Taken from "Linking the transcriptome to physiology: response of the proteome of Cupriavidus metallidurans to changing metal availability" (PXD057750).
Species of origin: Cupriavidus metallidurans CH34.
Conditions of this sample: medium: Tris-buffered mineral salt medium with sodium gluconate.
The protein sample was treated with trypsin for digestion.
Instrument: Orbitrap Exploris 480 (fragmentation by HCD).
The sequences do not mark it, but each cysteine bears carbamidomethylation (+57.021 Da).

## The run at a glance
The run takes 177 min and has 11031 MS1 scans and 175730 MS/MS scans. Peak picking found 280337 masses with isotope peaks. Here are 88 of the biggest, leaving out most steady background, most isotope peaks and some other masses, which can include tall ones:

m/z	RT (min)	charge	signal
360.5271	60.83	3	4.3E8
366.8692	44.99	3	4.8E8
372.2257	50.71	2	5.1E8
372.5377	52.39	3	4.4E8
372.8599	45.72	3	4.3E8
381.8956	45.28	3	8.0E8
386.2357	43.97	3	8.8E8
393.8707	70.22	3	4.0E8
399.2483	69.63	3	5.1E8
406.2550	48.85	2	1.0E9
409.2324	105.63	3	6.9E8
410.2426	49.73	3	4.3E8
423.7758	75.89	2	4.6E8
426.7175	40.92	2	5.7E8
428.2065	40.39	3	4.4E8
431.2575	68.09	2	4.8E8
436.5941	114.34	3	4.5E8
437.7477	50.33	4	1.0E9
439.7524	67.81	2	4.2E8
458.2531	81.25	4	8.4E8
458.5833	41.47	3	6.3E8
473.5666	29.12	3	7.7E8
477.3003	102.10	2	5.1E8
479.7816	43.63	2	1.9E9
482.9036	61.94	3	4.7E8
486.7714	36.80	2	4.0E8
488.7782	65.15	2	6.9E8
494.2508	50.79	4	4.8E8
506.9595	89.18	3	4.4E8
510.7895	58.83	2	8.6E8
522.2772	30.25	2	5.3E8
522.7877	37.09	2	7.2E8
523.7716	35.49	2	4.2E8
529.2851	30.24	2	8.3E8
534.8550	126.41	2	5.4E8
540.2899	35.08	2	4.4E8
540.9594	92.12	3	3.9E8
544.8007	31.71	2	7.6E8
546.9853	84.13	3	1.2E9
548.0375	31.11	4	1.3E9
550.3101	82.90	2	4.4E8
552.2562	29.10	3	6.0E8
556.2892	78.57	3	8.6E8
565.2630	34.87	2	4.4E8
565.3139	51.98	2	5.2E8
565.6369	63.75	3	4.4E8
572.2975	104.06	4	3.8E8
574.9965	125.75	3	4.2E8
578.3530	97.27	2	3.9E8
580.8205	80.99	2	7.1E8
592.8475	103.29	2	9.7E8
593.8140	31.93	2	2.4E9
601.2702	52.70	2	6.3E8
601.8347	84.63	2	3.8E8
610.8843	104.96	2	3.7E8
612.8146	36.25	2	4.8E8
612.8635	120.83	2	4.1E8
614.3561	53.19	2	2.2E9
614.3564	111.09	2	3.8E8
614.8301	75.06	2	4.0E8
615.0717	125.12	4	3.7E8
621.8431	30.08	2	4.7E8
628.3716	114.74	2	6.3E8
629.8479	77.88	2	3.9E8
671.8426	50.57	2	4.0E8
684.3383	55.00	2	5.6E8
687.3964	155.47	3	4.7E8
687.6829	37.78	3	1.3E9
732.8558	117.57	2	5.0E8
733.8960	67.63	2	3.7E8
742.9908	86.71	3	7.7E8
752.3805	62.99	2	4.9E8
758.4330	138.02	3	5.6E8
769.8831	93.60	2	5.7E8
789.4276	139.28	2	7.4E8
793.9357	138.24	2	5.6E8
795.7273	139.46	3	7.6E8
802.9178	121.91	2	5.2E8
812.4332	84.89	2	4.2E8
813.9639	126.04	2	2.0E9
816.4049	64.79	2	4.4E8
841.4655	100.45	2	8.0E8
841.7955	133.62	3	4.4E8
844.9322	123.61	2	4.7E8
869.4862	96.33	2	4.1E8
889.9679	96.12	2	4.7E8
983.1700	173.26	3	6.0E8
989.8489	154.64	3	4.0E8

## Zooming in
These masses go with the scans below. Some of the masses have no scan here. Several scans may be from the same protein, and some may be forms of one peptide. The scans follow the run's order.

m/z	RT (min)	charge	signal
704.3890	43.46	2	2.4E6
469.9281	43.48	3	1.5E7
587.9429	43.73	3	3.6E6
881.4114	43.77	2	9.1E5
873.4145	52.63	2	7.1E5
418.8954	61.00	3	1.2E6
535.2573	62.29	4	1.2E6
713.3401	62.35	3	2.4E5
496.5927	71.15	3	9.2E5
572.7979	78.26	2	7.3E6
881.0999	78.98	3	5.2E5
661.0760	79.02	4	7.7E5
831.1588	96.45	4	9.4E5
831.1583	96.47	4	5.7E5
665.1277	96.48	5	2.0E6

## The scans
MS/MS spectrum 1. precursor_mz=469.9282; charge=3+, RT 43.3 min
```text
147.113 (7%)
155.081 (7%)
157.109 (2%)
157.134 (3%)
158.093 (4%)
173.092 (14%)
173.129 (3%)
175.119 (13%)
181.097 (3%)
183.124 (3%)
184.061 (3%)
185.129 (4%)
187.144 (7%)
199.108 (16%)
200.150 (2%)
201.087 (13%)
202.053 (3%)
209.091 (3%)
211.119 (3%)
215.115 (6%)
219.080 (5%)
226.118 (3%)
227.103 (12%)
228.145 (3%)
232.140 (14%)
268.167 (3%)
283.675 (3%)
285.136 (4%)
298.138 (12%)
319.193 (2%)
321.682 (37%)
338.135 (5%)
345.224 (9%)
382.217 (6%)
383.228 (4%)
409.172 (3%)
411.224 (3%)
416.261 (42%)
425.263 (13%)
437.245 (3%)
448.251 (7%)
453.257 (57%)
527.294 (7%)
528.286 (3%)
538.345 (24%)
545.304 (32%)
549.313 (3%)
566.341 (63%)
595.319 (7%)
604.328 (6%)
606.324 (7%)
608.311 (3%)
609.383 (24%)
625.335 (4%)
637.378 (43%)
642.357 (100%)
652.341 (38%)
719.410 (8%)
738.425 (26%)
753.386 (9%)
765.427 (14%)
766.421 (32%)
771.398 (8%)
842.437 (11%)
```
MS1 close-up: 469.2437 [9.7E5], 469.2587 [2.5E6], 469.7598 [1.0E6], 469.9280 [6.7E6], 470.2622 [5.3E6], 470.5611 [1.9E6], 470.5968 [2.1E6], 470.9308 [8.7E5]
Putative peptide: RAPGALAEPEAIGR
Conf.: 0.99
Source protein: Peptidase required for the maturation and secretion of the antibiotic peptide MccB17 (pmbA, Q1LK79)
Annotated peaks:
- 155.08: PG internal
- 157.11: y1-18
- 157.13: AL-28 internal
- 158.09: y1-17
- 175.12: y1
- 185.13: AL internal
- 199.11: EP-28 internal
- 200.15: a2
- 201.09: AE internal
- 209.09: EP-18 internal
- 211.12: b2-17
- 215.12: y2-17
- 226.12: APG internal
- 227.10: EP internal
- 228.15: b2
- 232.14: y2
- 283.68: b6^2+
- 298.14: AEP internal
- 319.19: b7^2+
- 321.68: y6^2+
- 345.22: y3
- 382.22: b4
- 411.22: LAEP internal
- 416.26: y4
- 425.26: a5
- 453.26: b5
- 527.29: y5-18
- 538.35: a6
- 545.30: y5
- 549.31: b6-17
- 566.34: b6
- 609.38: a7
- 625.34: y6-17
- 637.38: b7
- 642.36: y6
- 738.43: a8
- 753.39: y7-18
- 766.42: b8
- 771.40: y7
- 842.44: y8
Further peaks fit a co-eluting peptide: ATIGFTTAR/2 at m/z 469.26, with b2 173.09, y4 448.25, y5 595.32, y6 652.34, y7 765.43

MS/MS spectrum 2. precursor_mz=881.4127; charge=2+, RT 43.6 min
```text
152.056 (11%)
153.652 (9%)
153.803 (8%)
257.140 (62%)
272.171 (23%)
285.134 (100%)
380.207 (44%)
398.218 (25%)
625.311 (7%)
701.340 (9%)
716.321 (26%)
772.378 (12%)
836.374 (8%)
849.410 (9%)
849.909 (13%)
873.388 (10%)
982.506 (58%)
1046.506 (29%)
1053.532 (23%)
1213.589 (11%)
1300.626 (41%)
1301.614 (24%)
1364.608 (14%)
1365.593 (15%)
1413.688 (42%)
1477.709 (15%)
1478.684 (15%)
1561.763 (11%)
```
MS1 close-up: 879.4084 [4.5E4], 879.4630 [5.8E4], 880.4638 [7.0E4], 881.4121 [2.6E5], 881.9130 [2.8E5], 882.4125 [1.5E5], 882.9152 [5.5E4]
Putative peptide: HFISCAPIAGSGGGM[+15.9949]QR
Conf.: 0.90
Source protein: Peptidase required for the maturation and secretion of the antibiotic peptide MccB17 (pmbA, Q1LK79)
Annotated peaks:
- 257.14: a2
- 285.13: b2
- 380.21: b3-18
- 398.22: b3
- 716.32: b6
- 836.37: y9
- 849.41: prec-64^2+
- 849.91: prec-64^2+ isotope
- 982.51: y11-64
- 1046.51: y11
- 1364.61: y14
- 1413.69: y15-64
- 1477.71: y15

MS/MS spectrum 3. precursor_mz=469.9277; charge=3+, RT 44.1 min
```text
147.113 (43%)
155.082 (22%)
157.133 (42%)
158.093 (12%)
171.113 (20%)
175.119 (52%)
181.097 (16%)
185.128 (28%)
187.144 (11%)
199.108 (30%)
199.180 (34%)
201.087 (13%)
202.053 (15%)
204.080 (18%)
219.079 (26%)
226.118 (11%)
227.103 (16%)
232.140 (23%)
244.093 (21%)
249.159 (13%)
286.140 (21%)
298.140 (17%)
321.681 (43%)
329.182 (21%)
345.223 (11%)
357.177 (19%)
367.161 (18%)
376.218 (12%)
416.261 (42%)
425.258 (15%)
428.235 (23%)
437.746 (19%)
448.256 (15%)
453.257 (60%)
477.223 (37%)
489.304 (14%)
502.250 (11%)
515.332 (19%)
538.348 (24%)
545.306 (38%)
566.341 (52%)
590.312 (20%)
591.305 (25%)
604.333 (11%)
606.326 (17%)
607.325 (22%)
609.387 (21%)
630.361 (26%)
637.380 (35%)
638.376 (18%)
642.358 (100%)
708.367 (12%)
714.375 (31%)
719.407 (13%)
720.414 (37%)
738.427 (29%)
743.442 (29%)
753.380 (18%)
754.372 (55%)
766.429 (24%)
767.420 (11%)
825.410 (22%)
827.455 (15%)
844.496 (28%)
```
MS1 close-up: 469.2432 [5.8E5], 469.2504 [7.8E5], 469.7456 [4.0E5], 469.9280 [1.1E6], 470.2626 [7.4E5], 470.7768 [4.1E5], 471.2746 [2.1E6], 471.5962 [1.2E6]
Same precursor as scan 1. The peaks in common include that scan's b8, y1, y2, y3, y4, y5, y6 and y6^2+.
Putative peptide: RAPGALAEPEAIGR
Conf.: 0.99
Source protein: Peptidase required for the maturation and secretion of the antibiotic peptide MccB17 (pmbA, Q1LK79)
Annotated peaks:
- 158.09: y1-17
- 175.12: y1
- 226.12: APG internal
- 232.14: y2
- 298.14: AEP internal
- 321.68: y6^2+
- 345.22: y3
- 416.26: y4
- 425.26: a5
- 453.26: b5
- 538.35: a6
- 545.31: y5
- 566.34: b6
- 609.39: a7
- 637.38: b7
- 642.36: y6
- 738.43: a8
- 753.38: y7-18
- 754.37: y7-17
- 766.43: b8
- 825.41: y8-17

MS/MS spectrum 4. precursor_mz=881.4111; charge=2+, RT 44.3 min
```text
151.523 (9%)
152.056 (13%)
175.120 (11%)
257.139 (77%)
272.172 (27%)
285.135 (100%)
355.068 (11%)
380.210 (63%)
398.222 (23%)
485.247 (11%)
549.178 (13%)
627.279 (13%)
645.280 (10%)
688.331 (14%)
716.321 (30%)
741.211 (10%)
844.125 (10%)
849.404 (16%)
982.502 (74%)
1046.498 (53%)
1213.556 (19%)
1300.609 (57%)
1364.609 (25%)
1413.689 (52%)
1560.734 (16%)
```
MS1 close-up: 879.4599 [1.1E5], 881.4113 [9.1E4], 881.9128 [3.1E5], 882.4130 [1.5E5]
Same precursor as scan 2. The peaks in common include scan 2's b2, b3, b6, y11 and y14.
Putative peptide: HFISCAPIAGSGGGM[+15.9949]QR
Conf.: 0.90
Source protein: Peptidase required for the maturation and secretion of the antibiotic peptide MccB17 (pmbA, Q1LK79)
Annotated peaks:
- 175.12: y1
- 257.14: a2
- 285.14: b2
- 380.21: b3-18
- 398.22: b3
- 485.25: b4
- 627.28: b5-18
- 645.28: b5
- 716.32: b6
- 982.50: y11-64
- 1046.50: y11
- 1300.61: y14-64
- 1364.61: y14
- 1413.69: y15-64

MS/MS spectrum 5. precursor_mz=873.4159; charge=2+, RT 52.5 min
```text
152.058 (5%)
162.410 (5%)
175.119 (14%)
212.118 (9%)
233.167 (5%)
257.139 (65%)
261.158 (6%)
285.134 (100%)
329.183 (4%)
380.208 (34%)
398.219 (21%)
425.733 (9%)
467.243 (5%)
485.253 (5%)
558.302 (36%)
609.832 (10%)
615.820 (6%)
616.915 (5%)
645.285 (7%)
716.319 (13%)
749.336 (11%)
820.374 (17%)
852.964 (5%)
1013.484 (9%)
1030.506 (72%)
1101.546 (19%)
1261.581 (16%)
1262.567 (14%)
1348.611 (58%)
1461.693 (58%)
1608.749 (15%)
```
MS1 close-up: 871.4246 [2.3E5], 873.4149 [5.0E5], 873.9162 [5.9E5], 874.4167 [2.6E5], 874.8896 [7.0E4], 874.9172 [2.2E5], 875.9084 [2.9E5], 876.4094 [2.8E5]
Compared with scan 4, the neutral mass is about 15.99 Da lighter. Shared peaks include that scan's b2, b3, b4, b5, b6 and y1. Shifted by that mass: that scan's y11 to 1030.51, y14 to 1348.61.
Putative peptide: HFISCAPIAGSGGGMQR
Conf.: 0.99
Source protein: Peptidase required for the maturation and secretion of the antibiotic peptide MccB17 (pmbA, Q1LK79)
Annotated peaks:
- 175.12: y1
- 257.14: a2
- 261.16: FI internal
- 285.13: b2
- 329.18: IAGS internal
- 380.21: b3-18
- 398.22: b3
- 467.24: b4-18
- 485.25: b4
- 645.29: b5
- 716.32: b6
- 749.34: y8
- 820.37: y9
- 1013.48: y11-17
- 1030.51: y11
- 1101.55: y12
- 1261.58: y13
- 1348.61: y14
- 1461.69: y15
- 1608.75: y16

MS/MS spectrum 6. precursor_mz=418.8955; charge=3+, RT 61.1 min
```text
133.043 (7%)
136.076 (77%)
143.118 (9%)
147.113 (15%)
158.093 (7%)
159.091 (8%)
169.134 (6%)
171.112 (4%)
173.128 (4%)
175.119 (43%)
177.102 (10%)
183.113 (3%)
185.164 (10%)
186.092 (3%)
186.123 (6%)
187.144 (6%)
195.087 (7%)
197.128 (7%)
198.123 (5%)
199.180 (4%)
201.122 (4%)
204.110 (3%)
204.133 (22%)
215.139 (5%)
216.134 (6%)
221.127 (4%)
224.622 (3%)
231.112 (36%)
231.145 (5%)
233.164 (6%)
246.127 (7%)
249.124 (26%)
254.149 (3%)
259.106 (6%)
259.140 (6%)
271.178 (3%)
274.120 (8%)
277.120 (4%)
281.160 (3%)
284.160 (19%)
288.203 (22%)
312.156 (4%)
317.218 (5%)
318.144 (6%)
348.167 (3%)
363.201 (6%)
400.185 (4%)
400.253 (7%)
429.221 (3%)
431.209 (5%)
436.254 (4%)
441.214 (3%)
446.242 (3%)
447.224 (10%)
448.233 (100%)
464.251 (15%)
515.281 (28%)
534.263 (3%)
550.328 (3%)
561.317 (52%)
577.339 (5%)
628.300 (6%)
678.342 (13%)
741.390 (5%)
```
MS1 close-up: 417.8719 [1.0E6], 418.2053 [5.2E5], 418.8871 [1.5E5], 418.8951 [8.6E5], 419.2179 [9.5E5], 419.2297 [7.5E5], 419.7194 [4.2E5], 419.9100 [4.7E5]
Putative peptide: KSTFLYDT[-18.0106]LGK
Conf.: 0.80
Competing matches: KSTFLYD[-18.0106]TLGK (prob. 0.10)
Source protein: Peptidase required for the maturation and secretion of the antibiotic peptide MccB17 (pmbA, Q1LK79)
Annotated peaks under the best match:
- 136.08: imm(Y)
- 147.11: y1
- 186.12: y2-18
- 198.12: b2-18
- 204.13: y2
- 216.13: b2
- 254.15: T[-18.0106]LG internal
- 312.16: DT[-18.0106]L internal
- 317.22: y3
- 400.25: y4
- 436.25: a4
- 446.24: b4-18
- 447.22: b4-17
- 464.25: b4
- 515.28: y5
- 577.34: b5
- 678.34: y6

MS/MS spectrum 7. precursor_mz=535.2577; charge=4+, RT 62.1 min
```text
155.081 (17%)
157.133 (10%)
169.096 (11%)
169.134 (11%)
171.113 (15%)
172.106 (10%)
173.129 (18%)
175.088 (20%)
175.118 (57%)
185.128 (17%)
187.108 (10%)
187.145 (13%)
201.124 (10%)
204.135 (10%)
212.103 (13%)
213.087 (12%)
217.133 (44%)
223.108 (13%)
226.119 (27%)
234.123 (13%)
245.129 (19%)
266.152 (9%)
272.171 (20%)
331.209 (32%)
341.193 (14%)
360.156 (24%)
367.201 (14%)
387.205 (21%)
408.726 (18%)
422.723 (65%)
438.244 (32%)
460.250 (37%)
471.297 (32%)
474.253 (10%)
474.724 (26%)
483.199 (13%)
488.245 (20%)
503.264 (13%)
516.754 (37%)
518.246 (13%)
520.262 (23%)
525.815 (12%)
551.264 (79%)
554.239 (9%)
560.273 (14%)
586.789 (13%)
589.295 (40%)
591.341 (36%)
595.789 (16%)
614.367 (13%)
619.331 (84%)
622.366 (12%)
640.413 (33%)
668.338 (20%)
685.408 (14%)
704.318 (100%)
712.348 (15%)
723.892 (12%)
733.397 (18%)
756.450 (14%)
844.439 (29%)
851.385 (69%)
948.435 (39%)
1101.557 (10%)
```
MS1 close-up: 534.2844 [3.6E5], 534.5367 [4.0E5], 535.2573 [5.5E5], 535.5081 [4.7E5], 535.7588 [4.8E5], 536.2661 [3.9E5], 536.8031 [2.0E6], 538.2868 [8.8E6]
Putative peptide: ERPHVPGAMGSAPFDEEGVR
Conf.: 0.99
Source protein: Peptidase required for the maturation and secretion of the antibiotic peptide MccB17 (pmbA, Q1LK79)
Annotated peaks:
- 155.08: PG internal
- 169.10: AP internal
- 175.12: y1
- 217.13: PF-28 internal
- 226.12: PGA internal
- 245.13: PF internal
- 331.21: y3
- 360.16: PFD internal
- 387.21: b7^2+
- 422.72: b8^2+
- 460.25: y4
- 474.72: y8^2+
- 488.25: b9^2+
- 516.75: b10^2+
- 520.26: b4
- 551.26: b11-18^2+
- 560.27: b11^2+
- 586.79: b12-18^2+
- 589.30: y5
- 595.79: b12^2+
- 619.33: b5
- 704.32: y6
- 844.44: b8
- 851.39: y7
- 948.44: y8

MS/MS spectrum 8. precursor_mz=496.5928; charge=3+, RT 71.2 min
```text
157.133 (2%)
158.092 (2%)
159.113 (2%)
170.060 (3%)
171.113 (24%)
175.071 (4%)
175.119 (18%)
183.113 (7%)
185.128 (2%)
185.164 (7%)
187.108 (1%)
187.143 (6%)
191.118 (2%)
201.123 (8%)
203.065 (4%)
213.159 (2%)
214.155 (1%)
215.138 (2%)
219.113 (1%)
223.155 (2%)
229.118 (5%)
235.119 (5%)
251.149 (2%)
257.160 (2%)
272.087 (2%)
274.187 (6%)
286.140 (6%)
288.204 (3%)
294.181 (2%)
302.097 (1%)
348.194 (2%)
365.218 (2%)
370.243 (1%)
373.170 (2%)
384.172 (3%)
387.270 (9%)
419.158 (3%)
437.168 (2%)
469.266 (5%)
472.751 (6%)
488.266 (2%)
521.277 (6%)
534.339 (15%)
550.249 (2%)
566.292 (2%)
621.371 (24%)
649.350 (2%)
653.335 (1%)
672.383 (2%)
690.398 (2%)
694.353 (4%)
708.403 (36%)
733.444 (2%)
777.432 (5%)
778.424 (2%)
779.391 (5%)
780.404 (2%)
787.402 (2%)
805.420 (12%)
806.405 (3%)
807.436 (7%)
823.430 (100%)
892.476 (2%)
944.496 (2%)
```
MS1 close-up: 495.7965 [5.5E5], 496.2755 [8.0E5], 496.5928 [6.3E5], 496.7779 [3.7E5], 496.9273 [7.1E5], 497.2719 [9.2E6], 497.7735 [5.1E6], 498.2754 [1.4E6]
Putative peptide: EVFAPHIQVYER
Conf.: 0.90
Source protein: Peptidase required for the maturation and secretion of the antibiotic peptide MccB17 (pmbA, Q1LK79)
Annotated peaks:
- 158.09: y1-17
- 175.12: y1
- 201.12: a2
- 229.12: b2
- 348.19: a3
- 472.75: y7^2+
- 521.28: y8^2+
- 566.29: y4
- 694.35: y5
- 807.44: y6
- 944.50: y7

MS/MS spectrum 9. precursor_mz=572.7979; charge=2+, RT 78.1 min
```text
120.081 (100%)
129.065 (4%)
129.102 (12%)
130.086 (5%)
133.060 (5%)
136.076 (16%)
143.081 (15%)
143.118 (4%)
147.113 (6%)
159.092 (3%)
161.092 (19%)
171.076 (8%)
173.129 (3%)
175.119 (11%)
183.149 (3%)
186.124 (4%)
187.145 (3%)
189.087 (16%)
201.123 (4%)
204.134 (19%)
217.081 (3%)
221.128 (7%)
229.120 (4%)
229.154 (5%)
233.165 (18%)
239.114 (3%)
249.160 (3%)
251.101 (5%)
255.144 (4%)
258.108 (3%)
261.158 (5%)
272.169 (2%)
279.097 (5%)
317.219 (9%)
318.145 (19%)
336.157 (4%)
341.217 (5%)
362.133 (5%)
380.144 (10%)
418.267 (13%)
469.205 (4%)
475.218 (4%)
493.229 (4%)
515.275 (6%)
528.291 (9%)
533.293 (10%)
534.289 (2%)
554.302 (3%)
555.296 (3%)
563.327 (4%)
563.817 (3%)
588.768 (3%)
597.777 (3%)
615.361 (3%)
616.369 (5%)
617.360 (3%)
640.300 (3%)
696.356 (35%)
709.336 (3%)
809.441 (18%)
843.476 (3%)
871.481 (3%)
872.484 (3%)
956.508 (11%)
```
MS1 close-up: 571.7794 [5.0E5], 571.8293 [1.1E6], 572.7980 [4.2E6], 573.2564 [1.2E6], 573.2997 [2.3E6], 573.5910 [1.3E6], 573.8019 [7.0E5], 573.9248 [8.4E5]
Putative peptide: STFLYDTLGK
Conf.: 0.99
Source protein: Peptidase required for the maturation and secretion of the antibiotic peptide MccB17 (pmbA, Q1LK79)
Annotated peaks:
- 120.08: imm(F)
- 129.10: y1-18
- 130.09: y1-17
- 136.08: imm(Y)
- 147.11: y1
- 161.09: a2
- 171.08: b2-18
- 186.12: y2-18
- 189.09: b2
- 204.13: y2
- 217.08: DT internal
- 233.17: FL-28 internal
- 251.10: YD-28 internal
- 261.16: FL internal
- 279.10: YD internal
- 317.22: y3
- 318.15: b3-18
- 336.16: b3
- 362.13: YDT-18 internal
- 380.14: YDT internal
- 418.27: y4
- 493.23: LYDT internal
- 533.29: y5
- 696.36: y6
- 809.44: y7
- 956.51: y8

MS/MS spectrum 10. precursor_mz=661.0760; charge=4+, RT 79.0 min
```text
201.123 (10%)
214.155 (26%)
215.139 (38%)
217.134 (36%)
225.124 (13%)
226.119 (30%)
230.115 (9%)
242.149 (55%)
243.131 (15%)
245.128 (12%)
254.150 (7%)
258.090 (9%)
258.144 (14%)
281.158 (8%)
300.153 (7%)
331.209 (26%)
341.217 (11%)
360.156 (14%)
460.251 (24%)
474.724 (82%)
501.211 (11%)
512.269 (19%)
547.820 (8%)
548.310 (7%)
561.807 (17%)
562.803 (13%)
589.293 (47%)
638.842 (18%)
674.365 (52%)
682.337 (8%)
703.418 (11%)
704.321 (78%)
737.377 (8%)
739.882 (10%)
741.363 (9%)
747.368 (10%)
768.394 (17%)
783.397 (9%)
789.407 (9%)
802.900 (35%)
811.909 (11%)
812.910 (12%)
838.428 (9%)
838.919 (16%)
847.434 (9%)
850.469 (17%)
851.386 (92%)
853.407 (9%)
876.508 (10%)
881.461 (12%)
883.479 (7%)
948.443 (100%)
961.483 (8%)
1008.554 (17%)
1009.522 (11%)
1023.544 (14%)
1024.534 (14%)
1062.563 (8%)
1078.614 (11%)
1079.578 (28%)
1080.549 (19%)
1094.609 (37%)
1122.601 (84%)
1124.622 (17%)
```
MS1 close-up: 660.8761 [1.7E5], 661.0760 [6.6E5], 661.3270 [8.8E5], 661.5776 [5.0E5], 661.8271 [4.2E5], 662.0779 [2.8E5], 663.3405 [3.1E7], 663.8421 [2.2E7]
Compared with scan 7, the neutral mass is about 503.27 Da heavier. Recurring here: that scan's y3, y4, y5, y6, y7, y8 and y8^2+. Moved by the same mass, divided by the ion's charge: that scan's b4 to 1023.54 (b8 here), b5 to 1122.60 (b9 here), b7^2+ to 638.84 (b11^2+ here), b8^2+ to 674.37 (b12^2+ here), b9^2+ to 739.88 (b13^2+ here).
Putative peptide: IQVYERPHVPGAMGSAPFDEEGVR
Conf.: 0.99
Source protein: Peptidase required for the maturation and secretion of the antibiotic peptide MccB17 (pmbA, Q1LK79)
Annotated peaks:
- 214.16: a2
- 217.13: PF-28 internal
- 225.12: b2-17
- 226.12: PGA internal
- 242.15: b2
- 245.13: PF internal
- 254.15: VPG internal
- 331.21: y3
- 341.22: b3
- 360.16: PFD internal
- 460.25: y4
- 474.72: y8^2+
- 501.21: PGAMGS internal
- 512.27: b8^2+
- 561.81: b9^2+
- 589.29: y5
- 638.84: b11^2+
- 674.37: b12^2+
- 704.32: y6
- 739.88: b13^2+
- 768.39: b14^2+
- 802.90: b15-18^2+
- 811.91: b15^2+
- 838.43: b16-18^2+
- 838.92: b16-17^2+
- 847.43: b16^2+
- 851.39: y7
- 948.44: y8
- 1023.54: b8
- 1094.61: a9
- 1122.60: b9

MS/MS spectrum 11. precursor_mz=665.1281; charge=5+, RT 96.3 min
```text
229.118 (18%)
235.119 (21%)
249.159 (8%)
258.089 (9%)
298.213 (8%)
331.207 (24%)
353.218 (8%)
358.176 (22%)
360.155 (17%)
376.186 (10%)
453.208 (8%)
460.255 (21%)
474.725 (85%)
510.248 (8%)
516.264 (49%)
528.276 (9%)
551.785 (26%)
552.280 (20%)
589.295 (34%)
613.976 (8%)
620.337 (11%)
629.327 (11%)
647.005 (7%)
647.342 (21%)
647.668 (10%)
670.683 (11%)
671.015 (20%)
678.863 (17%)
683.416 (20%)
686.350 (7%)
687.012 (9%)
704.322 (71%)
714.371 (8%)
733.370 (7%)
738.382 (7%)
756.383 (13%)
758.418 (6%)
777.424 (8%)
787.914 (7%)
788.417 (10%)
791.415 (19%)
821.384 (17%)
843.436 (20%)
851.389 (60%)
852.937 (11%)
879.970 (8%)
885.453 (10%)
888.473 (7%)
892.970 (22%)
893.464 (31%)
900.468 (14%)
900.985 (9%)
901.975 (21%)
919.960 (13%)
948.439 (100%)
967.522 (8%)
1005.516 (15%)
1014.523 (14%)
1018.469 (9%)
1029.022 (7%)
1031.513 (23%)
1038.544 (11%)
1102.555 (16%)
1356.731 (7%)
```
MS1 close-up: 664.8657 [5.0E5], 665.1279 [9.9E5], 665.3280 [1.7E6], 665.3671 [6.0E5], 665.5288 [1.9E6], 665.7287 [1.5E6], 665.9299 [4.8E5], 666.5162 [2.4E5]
Against scan 10, this peptide measures about 680.33 Da heavier. Shared peaks include scan 10's y3, y4, y5, y6, y7, y8 and y8^2+. Moved by the same mass, divided by the ion's charge: scan 10's b9^2+ to 901.98 (b15^2+ here), b12^2+ to 1014.52 (b18^2+ here).
Putative peptide: EVFAPHIQVYERPHVPGAMGSAPFDEEGVR
Conf.: 0.90
Source protein: Peptidase required for the maturation and secretion of the antibiotic peptide MccB17 (pmbA, Q1LK79)
Annotated peaks:
- 229.12: b2
- 235.12: PH internal
- 331.21: y3
- 358.18: b3-18
- 360.16: PFD internal
- 376.19: b3
- 460.26: y4
- 474.73: y8^2+
- 510.25: y9^2+
- 589.30: y5
- 704.32: y6
- 843.44: b14-18^2+
- 851.39: y7
- 892.97: b15-18^2+
- 893.46: b15-17^2+
- 901.98: b15^2+
- 948.44: y8
- 1005.52: b18-18^2+
- 1014.52: b18^2+
Further peaks fit a co-eluting peptide: LIAPIAM[+15.9949]EEGLR/2 at m/z 664.87, with b3 298.21, y7 821.38, y9 1031.51, y10 1102.56

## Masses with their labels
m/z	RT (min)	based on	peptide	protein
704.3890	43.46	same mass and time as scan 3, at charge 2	RAPGALAEPEAIGR	pmbA
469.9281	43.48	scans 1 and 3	RAPGALAEPEAIGR	pmbA
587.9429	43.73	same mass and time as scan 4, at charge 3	HFISCAPIAGSGGGM[+15.9949]QR	pmbA
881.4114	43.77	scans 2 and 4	HFISCAPIAGSGGGM[+15.9949]QR	pmbA
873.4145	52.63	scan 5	HFISCAPIAGSGGGMQR	pmbA
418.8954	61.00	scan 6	KSTFLYDT[-18.0106]LGK (site uncertain)	pmbA
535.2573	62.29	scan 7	ERPHVPGAMGSAPFDEEGVR	pmbA
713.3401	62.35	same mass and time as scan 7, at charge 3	ERPHVPGAMGSAPFDEEGVR	pmbA
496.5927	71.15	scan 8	EVFAPHIQVYER	pmbA
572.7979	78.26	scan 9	STFLYDTLGK	pmbA
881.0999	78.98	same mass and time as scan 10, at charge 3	IQVYERPHVPGAMGSAPFDEEGVR	pmbA
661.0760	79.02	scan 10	IQVYERPHVPGAMGSAPFDEEGVR	pmbA
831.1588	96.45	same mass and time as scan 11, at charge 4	EVFAPHIQVYERPHVPGAMGSAPFDEEGVR	pmbA
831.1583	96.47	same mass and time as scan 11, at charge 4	EVFAPHIQVYERPHVPGAMGSAPFDEEGVR	pmbA
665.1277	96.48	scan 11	EVFAPHIQVYERPHVPGAMGSAPFDEEGVR	pmbA

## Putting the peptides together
- Scans 1, 2, 3, 4, 5, 6, 7, 8, 9, 10 and 11: 8 peptides of Peptidase required for the maturation and secretion of the antibiotic peptide MccB17 (pmbA, Q1LK79). These scans cover residues 188-204, 212-225 and 273-313 of its 455 residues.